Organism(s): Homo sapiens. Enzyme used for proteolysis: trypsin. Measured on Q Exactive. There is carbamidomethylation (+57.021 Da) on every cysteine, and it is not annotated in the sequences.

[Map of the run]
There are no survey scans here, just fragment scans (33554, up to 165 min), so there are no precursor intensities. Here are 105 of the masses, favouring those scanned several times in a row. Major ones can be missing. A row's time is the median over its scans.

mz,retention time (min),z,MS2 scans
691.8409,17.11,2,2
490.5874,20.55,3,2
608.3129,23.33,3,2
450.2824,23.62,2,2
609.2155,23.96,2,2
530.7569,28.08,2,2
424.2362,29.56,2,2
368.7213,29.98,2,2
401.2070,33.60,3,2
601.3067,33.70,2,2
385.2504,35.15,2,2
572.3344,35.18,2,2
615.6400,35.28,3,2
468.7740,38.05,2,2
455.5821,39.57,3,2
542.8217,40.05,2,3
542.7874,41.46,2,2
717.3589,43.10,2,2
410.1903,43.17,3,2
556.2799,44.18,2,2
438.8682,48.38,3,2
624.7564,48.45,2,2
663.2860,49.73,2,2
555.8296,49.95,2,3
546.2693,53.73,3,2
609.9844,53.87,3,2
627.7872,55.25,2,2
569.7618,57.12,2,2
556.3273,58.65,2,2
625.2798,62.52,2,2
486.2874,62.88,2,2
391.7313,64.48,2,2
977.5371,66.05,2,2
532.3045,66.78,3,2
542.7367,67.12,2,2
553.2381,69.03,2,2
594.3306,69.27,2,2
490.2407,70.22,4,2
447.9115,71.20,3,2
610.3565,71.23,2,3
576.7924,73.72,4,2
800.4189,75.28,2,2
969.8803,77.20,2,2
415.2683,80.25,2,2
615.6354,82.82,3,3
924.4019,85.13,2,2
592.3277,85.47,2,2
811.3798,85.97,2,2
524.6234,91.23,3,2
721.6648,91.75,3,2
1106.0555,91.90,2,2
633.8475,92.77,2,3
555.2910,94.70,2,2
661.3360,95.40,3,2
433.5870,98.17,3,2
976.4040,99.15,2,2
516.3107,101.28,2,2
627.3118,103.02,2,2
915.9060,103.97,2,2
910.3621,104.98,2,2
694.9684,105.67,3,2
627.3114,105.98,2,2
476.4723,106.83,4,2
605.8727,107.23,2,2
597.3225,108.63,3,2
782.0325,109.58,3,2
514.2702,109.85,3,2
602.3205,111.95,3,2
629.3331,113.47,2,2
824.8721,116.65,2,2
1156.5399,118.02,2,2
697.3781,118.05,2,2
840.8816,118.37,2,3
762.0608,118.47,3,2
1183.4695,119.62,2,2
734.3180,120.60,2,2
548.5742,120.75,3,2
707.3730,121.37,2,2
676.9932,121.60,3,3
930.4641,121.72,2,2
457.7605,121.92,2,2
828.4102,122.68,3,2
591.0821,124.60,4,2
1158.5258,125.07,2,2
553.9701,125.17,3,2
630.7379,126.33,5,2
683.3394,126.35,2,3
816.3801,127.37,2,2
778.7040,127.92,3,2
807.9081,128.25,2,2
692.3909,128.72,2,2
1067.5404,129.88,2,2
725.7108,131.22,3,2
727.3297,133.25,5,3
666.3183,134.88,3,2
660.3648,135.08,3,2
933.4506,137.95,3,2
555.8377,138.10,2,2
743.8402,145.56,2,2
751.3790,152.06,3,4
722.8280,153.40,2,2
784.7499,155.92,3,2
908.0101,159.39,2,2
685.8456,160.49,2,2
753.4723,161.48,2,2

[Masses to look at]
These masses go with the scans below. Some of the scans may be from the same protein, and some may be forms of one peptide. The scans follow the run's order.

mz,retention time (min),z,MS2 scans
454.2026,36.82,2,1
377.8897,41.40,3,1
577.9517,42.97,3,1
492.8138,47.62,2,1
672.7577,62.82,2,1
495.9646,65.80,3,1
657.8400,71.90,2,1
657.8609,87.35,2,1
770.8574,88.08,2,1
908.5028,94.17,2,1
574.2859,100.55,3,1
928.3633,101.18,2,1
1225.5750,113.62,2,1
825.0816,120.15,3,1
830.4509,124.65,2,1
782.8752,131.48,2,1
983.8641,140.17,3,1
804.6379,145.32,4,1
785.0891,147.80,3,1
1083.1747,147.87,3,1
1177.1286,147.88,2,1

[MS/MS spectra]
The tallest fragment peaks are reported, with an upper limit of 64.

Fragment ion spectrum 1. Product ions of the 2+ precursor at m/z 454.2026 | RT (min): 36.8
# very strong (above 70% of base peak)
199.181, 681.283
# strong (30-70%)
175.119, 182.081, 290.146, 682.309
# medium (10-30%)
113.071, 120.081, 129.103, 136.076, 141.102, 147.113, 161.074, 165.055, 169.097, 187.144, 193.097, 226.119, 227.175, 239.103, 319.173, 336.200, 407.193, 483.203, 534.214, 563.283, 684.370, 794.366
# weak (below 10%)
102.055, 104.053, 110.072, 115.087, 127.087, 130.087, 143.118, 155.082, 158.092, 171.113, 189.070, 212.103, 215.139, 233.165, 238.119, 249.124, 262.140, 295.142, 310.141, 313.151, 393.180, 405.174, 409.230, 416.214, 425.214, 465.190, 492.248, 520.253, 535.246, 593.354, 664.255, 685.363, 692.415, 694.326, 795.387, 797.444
Explained peaks: none
Ranking: no confident match

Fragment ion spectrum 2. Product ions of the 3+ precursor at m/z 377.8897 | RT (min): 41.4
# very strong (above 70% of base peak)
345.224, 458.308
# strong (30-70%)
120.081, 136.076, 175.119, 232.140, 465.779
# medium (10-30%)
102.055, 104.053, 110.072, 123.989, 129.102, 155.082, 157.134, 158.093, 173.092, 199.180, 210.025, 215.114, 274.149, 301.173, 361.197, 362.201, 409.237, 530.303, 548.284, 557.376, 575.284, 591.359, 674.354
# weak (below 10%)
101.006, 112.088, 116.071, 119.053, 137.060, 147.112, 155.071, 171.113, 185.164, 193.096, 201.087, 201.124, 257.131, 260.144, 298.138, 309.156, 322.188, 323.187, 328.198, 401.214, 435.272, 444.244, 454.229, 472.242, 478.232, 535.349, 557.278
Explained peaks:
M immonium 104.05
R-NH3 immonium 112.09
y1-NH3 158.09
int(LG) 171.11
y1 175.12
int(SL) 201.12
y2-NH3 215.11
y2 232.14
b2 260.14
y3-NH3 328.20
y3 345.22
int(KDSL) 444.24
y4 458.31
b5-H2O 557.28
y5 557.38
b5 575.28
b6 674.35
Ranking:
* MKDSLVLLGR	98%
Protein: Probable cytosolic iron-sulfur protein assembly protein CIAO1 (CIAO1, O76071)

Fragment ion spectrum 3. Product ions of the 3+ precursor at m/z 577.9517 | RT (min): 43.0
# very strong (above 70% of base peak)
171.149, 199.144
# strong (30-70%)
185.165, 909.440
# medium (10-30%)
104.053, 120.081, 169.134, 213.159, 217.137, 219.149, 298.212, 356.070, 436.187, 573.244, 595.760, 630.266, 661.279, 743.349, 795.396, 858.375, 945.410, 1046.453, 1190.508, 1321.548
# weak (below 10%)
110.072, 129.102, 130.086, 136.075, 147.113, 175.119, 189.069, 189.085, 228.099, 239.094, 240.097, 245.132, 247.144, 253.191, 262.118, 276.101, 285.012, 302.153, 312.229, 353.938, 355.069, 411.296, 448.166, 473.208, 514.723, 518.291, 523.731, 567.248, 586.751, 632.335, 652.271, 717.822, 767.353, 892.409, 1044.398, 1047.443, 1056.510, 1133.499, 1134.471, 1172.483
Explained peaks:
M immonium 104.05
H immonium 110.07
y1-H2O 129.10
y1-NH3 130.09
y1 147.11
a2 171.15
int(VL-CO) 185.17
int(MG) 189.07
int(ST) 189.09
b2 199.14
int(VL) 213.16
int(LM-CO) 217.14
int(LM) 245.13
int(MGS) 276.10
b3 298.21
int(LMG) 302.15
int(VVL) 312.23
b4 411.30
y3 436.19
y8++ 473.21
y9-H2O++ 514.72
y9++ 523.73
y10++ 567.25
y4 573.24
y11-H2O++ 586.75
y11++ 595.76
y5 630.27
y12-H2O++ 652.27
y12++ 661.28
y13++ 717.82
y6 743.35
y14++ 767.35
y7 858.38
y8 945.41
y9 1046.45
y11 1190.51
y12 1321.55
Ranking:
* VVVLMGSTSDLGHCEK	99%
Protein: Bifunctional phosphoribosylaminoimidazole carboxylase/phosphoribosylaminoimidazole succinocarboxamide synthetase (PAICS, P22234)
Probably mixed in: VFNYNTLER/2 at m/z 578.29, with y1 175.12, b2 247.14, y4 518.29, y5 632.34, y6 795.40, y7 909.44, y8 1056.51

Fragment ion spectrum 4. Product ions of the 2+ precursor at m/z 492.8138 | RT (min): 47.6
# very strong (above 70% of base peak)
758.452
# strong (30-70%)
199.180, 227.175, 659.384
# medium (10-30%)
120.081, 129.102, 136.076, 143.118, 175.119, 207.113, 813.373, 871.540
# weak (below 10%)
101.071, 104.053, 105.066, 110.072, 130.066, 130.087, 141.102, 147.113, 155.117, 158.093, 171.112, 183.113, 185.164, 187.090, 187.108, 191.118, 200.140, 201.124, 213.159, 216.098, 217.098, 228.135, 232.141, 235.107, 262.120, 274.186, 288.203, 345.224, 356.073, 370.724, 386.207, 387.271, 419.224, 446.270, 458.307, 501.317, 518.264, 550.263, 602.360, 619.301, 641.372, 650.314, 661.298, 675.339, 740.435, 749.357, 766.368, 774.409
Explained peaks:
y1-NH3 158.09
y1 175.12
int(LV-CO) 185.16
a2 199.18
int(NL-CO) 200.14
int(LV) 213.16
int(TN) 216.10
b2 227.18
int(NL) 228.14
y2 274.19
y7-H2O++ 370.72
y3 387.27
y4 501.32
y5 602.36
y6-H2O 641.37
y6 659.38
y7-H2O 740.44
y7 758.45
y8 871.54
Ranking:
* ILVGTNLVR	99%
Protein: Vacuolar protein sorting-associated protein 35 (VPS35, Q96QK1)

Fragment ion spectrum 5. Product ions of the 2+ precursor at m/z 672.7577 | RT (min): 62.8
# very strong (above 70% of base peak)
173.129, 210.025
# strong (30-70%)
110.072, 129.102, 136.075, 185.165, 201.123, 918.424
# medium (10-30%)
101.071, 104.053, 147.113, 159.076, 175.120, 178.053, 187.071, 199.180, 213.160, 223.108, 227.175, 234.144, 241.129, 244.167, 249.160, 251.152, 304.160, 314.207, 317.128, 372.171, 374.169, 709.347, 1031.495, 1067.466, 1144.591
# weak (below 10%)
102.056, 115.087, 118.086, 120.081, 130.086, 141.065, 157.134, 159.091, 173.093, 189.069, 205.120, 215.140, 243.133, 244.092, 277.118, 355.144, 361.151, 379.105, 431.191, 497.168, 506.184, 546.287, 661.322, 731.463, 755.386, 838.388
Explained peaks: none
Ranking: no reliable match

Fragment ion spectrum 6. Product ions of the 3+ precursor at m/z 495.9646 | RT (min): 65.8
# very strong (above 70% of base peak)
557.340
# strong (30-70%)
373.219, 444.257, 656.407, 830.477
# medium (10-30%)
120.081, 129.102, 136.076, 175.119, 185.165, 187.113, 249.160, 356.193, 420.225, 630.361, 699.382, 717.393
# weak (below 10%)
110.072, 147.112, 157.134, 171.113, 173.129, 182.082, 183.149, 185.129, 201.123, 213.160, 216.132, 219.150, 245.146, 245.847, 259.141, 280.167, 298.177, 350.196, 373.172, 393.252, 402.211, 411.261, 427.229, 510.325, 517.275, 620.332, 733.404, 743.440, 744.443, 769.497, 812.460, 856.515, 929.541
Explained peaks:
b2-H2O++ 120.08
Y immonium 136.08
int(LA-CO) 157.13
int(IS-CO) 173.13
y1 175.12
int(LA) 185.13
int(LV-CO) 185.17
y3++ 187.11
int(IS) 201.12
int(LV) 213.16
b4++ 259.14
int(PIS-H2O) 280.17
int(PIS) 298.18
b6-H2O++ 350.20
y3-NH3 356.19
y3 373.22
b3-H2O 402.21
int(PISL) 411.26
b3 420.23
y4-NH3 427.23
y4 444.26
int(PISLV) 510.33
b4 517.28
y5 557.34
b5 630.36
y6 656.41
b6-H2O 699.38
b6 717.39
parent++ 743.44
y7 769.50
b7-H2O 812.46
b7 830.48
b8 929.54
Ranking:
* KQYPISLVLAPTR	99%
Protein: ATP-dependent RNA helicase DDX3X (DDX3X, O00571) (or a close relative)

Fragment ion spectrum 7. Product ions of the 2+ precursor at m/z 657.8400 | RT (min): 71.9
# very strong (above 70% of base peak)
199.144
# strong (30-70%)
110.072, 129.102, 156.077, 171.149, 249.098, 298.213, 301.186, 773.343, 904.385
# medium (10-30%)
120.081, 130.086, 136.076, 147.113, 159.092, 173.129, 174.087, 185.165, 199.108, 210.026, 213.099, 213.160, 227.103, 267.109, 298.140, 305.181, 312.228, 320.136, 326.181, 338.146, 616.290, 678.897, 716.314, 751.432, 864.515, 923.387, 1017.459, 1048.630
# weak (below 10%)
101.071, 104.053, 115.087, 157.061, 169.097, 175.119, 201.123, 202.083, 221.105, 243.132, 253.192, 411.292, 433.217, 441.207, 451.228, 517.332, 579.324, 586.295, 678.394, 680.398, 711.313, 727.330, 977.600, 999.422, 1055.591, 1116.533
Against scan 3, this peptide measures about 417.17 Da lighter. Shared peaks include that scan's b2, b3 and b4. Shifted by that mass: scan 3's y4 to 156.08 (y1 here), y5 to 213.10 (y2 here), y6 to 326.18 (y3 here), y7 to 441.21 (y4 here), y11 to 773.34 (y8 here).
Explained peaks:
M immonium 104.05
H immonium 110.07
y1 156.08
a2 171.15
int(VL-CO) 185.17
b2 199.14
y2 213.10
int(VL) 213.16
b3 298.21
int(VVL) 312.23
y3 326.18
b4 411.29
y4 441.21
y7 716.31
y8 773.34
y9 904.39
y10 1017.46
y11 1116.53
Ranking:
* VVVLMGSTSDLGH	99%
Protein: Bifunctional phosphoribosylaminoimidazole carboxylase/phosphoribosylaminoimidazole succinocarboxamide synthetase (PAICS, P22234)

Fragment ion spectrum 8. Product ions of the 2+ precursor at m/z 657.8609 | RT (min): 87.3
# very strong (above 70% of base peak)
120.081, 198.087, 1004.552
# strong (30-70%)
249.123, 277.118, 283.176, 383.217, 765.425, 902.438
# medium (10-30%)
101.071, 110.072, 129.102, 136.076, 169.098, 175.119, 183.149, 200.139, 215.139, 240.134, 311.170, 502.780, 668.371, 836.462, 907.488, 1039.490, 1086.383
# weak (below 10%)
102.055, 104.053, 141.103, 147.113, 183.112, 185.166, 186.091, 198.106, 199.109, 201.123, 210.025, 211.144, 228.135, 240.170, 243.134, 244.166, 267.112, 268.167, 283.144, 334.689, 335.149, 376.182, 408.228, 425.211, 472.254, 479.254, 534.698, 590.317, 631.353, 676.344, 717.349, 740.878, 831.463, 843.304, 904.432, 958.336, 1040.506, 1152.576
Explained peaks:
M immonium 104.05
F immonium 120.08
int(AAP) 240.13
a4 283.18
b4 311.17
b6 479.25
b9 836.46
y9 1004.55
Ranking:
* AAAPAPFLPM[Oxidation]TVL	75%
Protein: Transcription factor 7 (TCF7, P36402), if the peptide is right

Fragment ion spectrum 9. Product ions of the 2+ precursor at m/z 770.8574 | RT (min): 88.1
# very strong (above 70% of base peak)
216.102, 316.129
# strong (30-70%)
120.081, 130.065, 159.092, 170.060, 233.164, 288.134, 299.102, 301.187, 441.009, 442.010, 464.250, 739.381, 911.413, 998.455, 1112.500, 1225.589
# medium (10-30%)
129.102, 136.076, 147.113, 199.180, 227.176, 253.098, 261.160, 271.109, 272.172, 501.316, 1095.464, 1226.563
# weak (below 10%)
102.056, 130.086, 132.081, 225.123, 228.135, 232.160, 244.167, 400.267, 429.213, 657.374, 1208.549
Explained peaks:
E immonium 102.06
F immonium 120.08
y1-H2O 129.10
y1-NH3 130.09
Y immonium 136.08
y1 147.11
W immonium 159.09
int(LN) 228.14
y2 244.17
a2 288.13
y3 301.19
b2 316.13
b3 429.21
y4 464.25
y7 739.38
y9 911.41
y10 998.46
y11-NH3 1095.46
y11 1112.50
y12-NH3 1208.55
y12 1225.59
Ranking:
* WELNSGDGAFYGPK	99%
Protein: Threonine--tRNA ligase 1, cytoplasmic (TARS1, P26639)

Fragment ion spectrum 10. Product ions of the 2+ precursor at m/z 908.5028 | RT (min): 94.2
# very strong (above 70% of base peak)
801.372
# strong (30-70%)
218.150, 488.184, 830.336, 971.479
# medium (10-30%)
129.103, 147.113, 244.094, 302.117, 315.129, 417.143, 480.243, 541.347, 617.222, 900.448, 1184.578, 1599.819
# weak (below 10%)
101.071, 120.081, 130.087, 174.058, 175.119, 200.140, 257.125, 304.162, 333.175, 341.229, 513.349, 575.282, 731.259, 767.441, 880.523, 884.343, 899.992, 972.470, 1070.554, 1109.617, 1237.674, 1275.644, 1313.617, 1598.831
Explained peaks:
Q immonium 101.07
F immonium 120.08
y1-H2O 129.10
y1-NH3 130.09
y1 147.11
y2-H2O 200.14
y2 218.15
y3 333.18
b3 341.23
y4 480.24
a5 513.35
b5 541.35
b7 767.44
b8 880.52
parent-NH3++ 899.99
b10 1109.62
b11 1237.67
y11 1275.64
b14 1598.83
Ranking:
* RALTVPELTQQVFDAK	99%
Protein: Tubulin beta chain (TUBB, P07437)

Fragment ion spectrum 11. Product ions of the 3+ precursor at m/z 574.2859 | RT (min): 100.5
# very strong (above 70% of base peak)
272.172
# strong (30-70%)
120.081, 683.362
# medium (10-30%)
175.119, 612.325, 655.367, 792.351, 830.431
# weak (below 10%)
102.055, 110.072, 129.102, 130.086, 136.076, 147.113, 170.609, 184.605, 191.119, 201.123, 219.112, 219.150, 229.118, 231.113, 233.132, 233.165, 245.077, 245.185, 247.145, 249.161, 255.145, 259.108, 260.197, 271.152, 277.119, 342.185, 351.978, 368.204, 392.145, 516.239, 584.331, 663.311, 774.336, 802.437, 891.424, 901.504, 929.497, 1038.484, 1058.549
Explained peaks:
E immonium 102.06
F immonium 120.08
y1 175.12
b4++ 184.61
int(FA-CO) 191.12
int(VE-CO) 201.12
int(FA) 219.11
int(FV-CO) 219.15
int(VE) 229.12
b5++ 233.13
int(ED) 245.08
int(FV) 247.15
y2-NH3 255.15
int(EF-H2O) 259.11
b3 271.15
y2 272.17
int(EF) 277.12
b7++ 342.19
b4 368.20
int(FED) 392.15
y4 516.24
a6 584.33
b6 612.33
a7 655.37
y5 663.31
b7 683.36
y6-H2O 774.34
y6 792.35
a8 802.44
b8 830.43
y7 891.42
a9 901.50
b9 929.50
y8 1038.48
b10 1058.55
Ranking:
* RGGPPFAFVEFEDPR	99%
Protein: Serine/arginine-rich splicing factor 1 (SRSF1, Q07955)

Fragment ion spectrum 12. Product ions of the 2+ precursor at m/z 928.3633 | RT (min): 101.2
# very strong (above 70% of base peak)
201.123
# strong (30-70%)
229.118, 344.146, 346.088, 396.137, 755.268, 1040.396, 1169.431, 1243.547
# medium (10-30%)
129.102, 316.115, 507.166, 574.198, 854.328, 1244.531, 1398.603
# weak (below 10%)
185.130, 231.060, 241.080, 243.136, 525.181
Explained peaks: none
Ranking: no peptide assigned

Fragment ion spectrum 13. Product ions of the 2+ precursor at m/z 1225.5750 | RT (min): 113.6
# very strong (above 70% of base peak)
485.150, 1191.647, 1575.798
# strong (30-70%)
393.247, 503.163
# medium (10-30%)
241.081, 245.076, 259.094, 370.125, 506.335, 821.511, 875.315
Explained peaks:
b2-H2O 241.08
int(ED) 245.08
b2 259.09
b3-H2O 370.13
y3 393.25
b4-H2O 485.15
b4 503.16
y4 506.34
y7 821.51
b8 875.32
y11 1191.65
y15 1575.80
Ranking:
* EEEDVSGEPEASPSADTTILFVK	90%
Protein: Translocon-associated protein subunit alpha (SSR1, P43307)

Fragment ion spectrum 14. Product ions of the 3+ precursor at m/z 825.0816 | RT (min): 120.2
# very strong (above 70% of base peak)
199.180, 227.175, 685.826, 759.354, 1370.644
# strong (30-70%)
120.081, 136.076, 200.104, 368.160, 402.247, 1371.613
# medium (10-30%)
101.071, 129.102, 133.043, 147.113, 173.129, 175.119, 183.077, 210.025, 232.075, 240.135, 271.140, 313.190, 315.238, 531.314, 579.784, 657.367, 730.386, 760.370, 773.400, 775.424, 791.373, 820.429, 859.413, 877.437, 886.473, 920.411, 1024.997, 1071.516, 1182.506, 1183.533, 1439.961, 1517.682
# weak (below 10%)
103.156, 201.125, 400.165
Explained peaks:
Q immonium 101.07
F immonium 120.08
C(cam) immonium 133.04
int(SI-CO) 173.13
y1 175.12
a2 199.18
int(AQ) 200.10
int(SI) 201.13
b2 227.18
int(AC) 232.08
int(AQA) 271.14
int(IAQ) 313.19
y3 402.25
y10++ 579.78
y12++ 685.83
y6 730.39
y13++ 759.35
y15++ 859.41
y7 877.44
y9 1071.52
y12 1370.64
Ranking:
* LIAQACVSIFPDSGHFNVDNIR	90%
Protein: T-complex protein 1 subunit theta (CCT8, P50990)

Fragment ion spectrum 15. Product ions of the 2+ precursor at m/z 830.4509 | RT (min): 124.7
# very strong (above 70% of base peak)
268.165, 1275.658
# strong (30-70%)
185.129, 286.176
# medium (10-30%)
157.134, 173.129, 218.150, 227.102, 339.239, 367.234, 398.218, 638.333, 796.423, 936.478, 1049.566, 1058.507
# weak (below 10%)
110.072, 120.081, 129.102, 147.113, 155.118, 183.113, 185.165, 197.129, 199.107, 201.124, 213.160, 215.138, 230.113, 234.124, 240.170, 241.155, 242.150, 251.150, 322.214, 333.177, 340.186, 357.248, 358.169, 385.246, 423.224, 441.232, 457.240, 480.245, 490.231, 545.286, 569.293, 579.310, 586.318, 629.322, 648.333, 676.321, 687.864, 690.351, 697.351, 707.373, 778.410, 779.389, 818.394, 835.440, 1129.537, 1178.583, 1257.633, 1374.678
Against scan 10, this peptide measures about 156.10 Da lighter. The peaks in common include scan 10's y1, y2, y3, y4 and y11. Shifted by that mass: that scan's b3 to 185.13 (b2 here), b5 to 385.25 (b4 here).
Explained peaks:
F immonium 120.08
y1-H2O 129.10
y1 147.11
a2 157.13
b2 185.13
int(VP) 197.13
int(PE-CO) 199.11
y2-NH3 201.12
int(LT) 215.14
y2 218.15
int(PE) 227.10
int(TQ) 230.11
b3-H2O 268.17
b3 286.18
y3 333.18
int(PEL) 340.19
a4 357.25
b4-H2O 367.23
b4 385.25
int(PELT) 441.23
int(TQQV) 457.24
y4 480.25
int(QVFD) 490.23
int(PELTQ) 569.29
y5 579.31
y11-H2O++ 629.32
y11++ 638.33
y12++ 687.86
y6-NH3 690.35
int(PELTQQ) 697.35
y6 707.37
y8 936.48
y9 1049.57
y11 1275.66
Ranking:
* ALTVPELTQQVFDAK	99%
Protein: Tubulin beta chain (TUBB, P07437)

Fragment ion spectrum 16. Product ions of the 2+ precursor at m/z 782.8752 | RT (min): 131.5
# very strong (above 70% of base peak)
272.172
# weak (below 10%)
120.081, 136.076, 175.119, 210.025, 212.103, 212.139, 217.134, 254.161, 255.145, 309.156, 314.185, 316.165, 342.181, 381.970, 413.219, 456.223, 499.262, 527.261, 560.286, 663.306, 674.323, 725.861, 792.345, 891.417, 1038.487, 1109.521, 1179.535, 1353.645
Relative to scan 11, the neutral mass is about 156.10 Da lighter. Recurring here: scan 11's y1, y2, y5, y6, y7 and y8. Moved by the same mass: that scan's b4 to 212.10 (b3 here), b6 to 456.22 (b5 here), b7 to 527.26 (b6 here), b8 to 674.32 (b7 here).
Explained peaks:
F immonium 120.08
y1 175.12
b3 212.10
y2-H2O 254.16
y2-NH3 255.15
y2 272.17
b4 309.16
int(PFA) 316.17
int(PPF) 342.18
int(PPFA) 413.22
b5 456.22
a6 499.26
b6 527.26
int(PPFAF) 560.29
y5 663.31
b7 674.32
y12++ 725.86
y6 792.35
y7 891.42
y8 1038.49
y9 1109.52
y11 1353.65
Ranking:
* GGPPFAFVEFEDPR	99%
Protein: Serine/arginine-rich splicing factor 1 (SRSF1, Q07955)

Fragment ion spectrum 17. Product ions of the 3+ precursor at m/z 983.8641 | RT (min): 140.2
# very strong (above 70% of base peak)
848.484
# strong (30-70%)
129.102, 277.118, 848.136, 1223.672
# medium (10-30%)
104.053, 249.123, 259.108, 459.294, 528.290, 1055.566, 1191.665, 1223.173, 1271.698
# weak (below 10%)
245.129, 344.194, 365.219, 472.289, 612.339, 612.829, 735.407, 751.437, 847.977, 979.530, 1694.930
Explained peaks:
M immonium 104.05
y1-H2O 129.10
int(PF) 245.13
a2 249.12
b2-H2O 259.11
b2 277.12
int(PFV) 344.19
int(PPGL) 365.22
y4 459.29
int(PFVK) 472.29
y9++ 528.29
y11++ 612.34
y15++ 847.98
y9 1055.57
y22++ 1223.17
y11 1223.67
y23++ 1271.70
y15 1694.93
Ranking:
* EFMPPGLQELIPFVKPAPIEQEPSKK	90%
Protein: Serine--tRNA ligase, cytoplasmic (SARS1, P49591)

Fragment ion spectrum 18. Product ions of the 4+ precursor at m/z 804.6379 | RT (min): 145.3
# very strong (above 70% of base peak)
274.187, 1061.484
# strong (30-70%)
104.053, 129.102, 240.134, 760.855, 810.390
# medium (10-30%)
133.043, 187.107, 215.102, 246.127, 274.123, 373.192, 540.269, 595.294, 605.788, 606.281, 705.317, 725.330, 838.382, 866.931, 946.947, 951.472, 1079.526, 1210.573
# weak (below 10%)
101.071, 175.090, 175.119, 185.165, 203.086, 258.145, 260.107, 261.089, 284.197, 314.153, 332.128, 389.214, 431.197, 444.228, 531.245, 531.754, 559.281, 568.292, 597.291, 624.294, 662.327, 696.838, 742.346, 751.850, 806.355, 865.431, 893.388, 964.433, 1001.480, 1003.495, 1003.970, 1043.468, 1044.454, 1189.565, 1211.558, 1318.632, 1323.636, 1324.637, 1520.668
Explained peaks:
Q immonium 101.07
M immonium 104.05
C(cam) immonium 133.04
int(AM-CO) 175.09
y1 175.12
a2 187.11
int(AM) 203.09
b2 215.10
int(EK-H2O) 240.13
int(LC-CO) 246.13
int(EK) 258.15
int(MQ) 260.11
int(ME) 261.09
int(LC) 274.12
y2 274.19
int(LVA) 284.20
int(AME) 332.13
int(LQM) 373.19
y3 389.21
int(VAME) 431.20
int(CLVA) 444.23
y10++ 531.25
b9-NH3++ 531.75
b9++ 540.27
y11++ 595.29
b10++ 605.79
b11++ 662.33
y6 705.32
y13++ 725.33
b12++ 742.35
y14-H2O++ 751.85
y14++ 760.86
y7 806.36
y15++ 810.39
b7 838.38
y16++ 866.93
y8 893.39
y17++ 946.95
b8 951.47
y9 964.43
y18++ 1003.50
y10-H2O 1043.47
y10-NH3 1044.45
y10 1061.48
b9 1079.53
b10 1210.57
y12 1318.63
Ranking:
* DVMQNHLLQMLCLVAMEKPASTNSDDVR	99%
Protein: Glucose-6-phosphate 1-dehydrogenase (G6PD, P11413)

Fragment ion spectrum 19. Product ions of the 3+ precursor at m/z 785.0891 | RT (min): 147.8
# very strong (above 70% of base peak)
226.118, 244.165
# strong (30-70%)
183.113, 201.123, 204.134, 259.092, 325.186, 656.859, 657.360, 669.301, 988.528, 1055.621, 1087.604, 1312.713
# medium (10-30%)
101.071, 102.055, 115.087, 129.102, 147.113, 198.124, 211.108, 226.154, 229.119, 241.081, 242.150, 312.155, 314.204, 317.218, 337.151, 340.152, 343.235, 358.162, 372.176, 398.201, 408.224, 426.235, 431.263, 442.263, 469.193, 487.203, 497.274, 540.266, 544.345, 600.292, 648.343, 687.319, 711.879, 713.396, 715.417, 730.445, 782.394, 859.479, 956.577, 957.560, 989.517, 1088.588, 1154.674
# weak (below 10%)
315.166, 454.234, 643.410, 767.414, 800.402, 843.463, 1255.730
Explained peaks:
Q immonium 101.07
a1 102.06
y1-H2O 129.10
y1 147.11
int(QP-CO) 198.12
a2 201.12
y2 204.13
b2-H2O 211.11
int(QP) 226.12
b2 229.12
int(EE-H2O) 241.08
int(LQ) 242.15
int(EE) 259.09
int(ISL) 314.20
y3 317.22
int(PQV) 325.19
b3-H2O 340.15
b3 358.16
int(EEI) 372.18
y4 431.26
int(SLLQ) 442.26
b4-H2O 469.19
b4 487.20
y5 544.35
b5 600.29
y6 643.41
y12-NH3++ 648.34
y12++ 656.86
y12++ M+1 657.36
b6-H2O 669.30
b6 687.32
y13-H2O++ 711.88
y7 730.45
b7-H2O 782.39
b7 800.40
y8 859.48
y9 988.53
y10 1087.60
y12 1312.71
Ranking:
* EVEEISLLQPQVEESVLNLGK	99%
Protein: Nucleolar protein 56 (NOP56, O00567)

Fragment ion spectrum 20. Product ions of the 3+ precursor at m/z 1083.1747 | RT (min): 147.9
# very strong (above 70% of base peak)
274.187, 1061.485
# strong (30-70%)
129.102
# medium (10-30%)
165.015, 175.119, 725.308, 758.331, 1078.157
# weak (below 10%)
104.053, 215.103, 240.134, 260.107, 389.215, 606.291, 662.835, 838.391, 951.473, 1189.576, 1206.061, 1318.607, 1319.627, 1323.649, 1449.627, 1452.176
Relative to scan 18, this peptide measures about 31.98 Da heavier. The peaks in common include scan 18's b2, b7, b8, y1, y2, y3 and y10.
Explained peaks:
M immonium 104.05
y1 175.12
b2 215.10
int(MQ) 260.11
y2 274.19
y3 389.22
b6 725.31
b7 838.39
b8 951.47
y10 1061.49
y11 1189.58
Ranking:
* DVMQNHLLQM[Oxidation]LCLVAM[Oxidation]EKPASTNSDDVR	90%
Protein: Glucose-6-phosphate 1-dehydrogenase (G6PD, P11413)

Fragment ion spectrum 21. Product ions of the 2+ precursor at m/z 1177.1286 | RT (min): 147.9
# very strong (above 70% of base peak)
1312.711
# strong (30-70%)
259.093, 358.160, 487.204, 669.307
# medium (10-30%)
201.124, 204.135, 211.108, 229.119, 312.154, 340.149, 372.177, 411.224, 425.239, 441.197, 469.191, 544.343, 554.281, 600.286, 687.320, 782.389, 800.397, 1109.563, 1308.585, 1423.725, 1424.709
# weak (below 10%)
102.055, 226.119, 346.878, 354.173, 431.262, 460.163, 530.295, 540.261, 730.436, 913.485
Same neutral mass as scan 19, at another charge and at about the same time. Recurring here: scan 19's b5, b6, b7, y2, y4, y5, y7 and y12.
Explained peaks:
a1 102.06
a2 201.12
y2 204.14
b2-H2O 211.11
int(QP) 226.12
b2 229.12
int(EE) 259.09
b3-H2O 340.15
b3 358.16
int(EEI) 372.18
y4 431.26
b4-H2O 469.19
b4 487.20
y5 544.34
b5 600.29
b6-H2O 669.31
b6 687.32
y7 730.44
b7-H2O 782.39
b7 800.40
b8 913.49
y12 1312.71
y13-NH3 1423.73
Ranking:
* EVEEISLLQPQVEESVLNLGK	99%
Protein: Nucleolar protein 56 (NOP56, O00567)

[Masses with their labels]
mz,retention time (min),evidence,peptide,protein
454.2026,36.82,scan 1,not assigned,-
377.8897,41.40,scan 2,MKDSLVLLGR,CIAO1
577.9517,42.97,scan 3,VVVLMGSTSDLGHCEK,PAICS
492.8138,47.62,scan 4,ILVGTNLVR,VPS35
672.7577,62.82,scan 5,not assigned,-
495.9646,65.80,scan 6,KQYPISLVLAPTR,DDX3X (or a close relative)
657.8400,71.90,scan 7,VVVLMGSTSDLGH,PAICS
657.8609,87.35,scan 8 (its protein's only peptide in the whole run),AAAPAPFLPM[Oxidation]TVL (uncertain),"TCF7, if the peptide is right (rests on one peptide)"
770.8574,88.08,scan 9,WELNSGDGAFYGPK,TARS1
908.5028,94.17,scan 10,RALTVPELTQQVFDAK,TUBB
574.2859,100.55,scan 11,RGGPPFAFVEFEDPR,SRSF1
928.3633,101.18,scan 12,not assigned,-
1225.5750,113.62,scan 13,EEEDVSGEPEASPSADTTILFVK,SSR1
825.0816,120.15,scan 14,LIAQACVSIFPDSGHFNVDNIR,CCT8
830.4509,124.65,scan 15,ALTVPELTQQVFDAK,TUBB
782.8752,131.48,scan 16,GGPPFAFVEFEDPR,SRSF1
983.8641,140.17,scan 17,EFMPPGLQELIPFVKPAPIEQEPSKK,SARS1
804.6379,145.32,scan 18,DVMQNHLLQMLCLVAMEKPASTNSDDVR,G6PD
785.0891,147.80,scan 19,EVEEISLLQPQVEESVLNLGK,NOP56
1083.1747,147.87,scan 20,DVMQNHLLQM[Oxidation]LCLVAM[Oxidation]EKPASTNSDDVR,G6PD
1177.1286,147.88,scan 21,EVEEISLLQPQVEESVLNLGK,NOP56

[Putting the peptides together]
- Scans 3 and 7: 2 peptides of Bifunctional phosphoribosylaminoimidazole carboxylase/phosphoribosylaminoimidazole succinocarboxamide synthetase (PAICS, P22234). These scans cover residues 268-283 of its 425 residues.
- Scans 10 and 15: 2 peptides of Tubulin beta chain (TUBB, P07437). These scans cover residues 282-297 of its 444 residues.
- Scans 11 and 16: 2 peptides of Serine/arginine-rich splicing factor 1 (SRSF1, Q07955). These scans cover residues 51-65 of its 248 residues.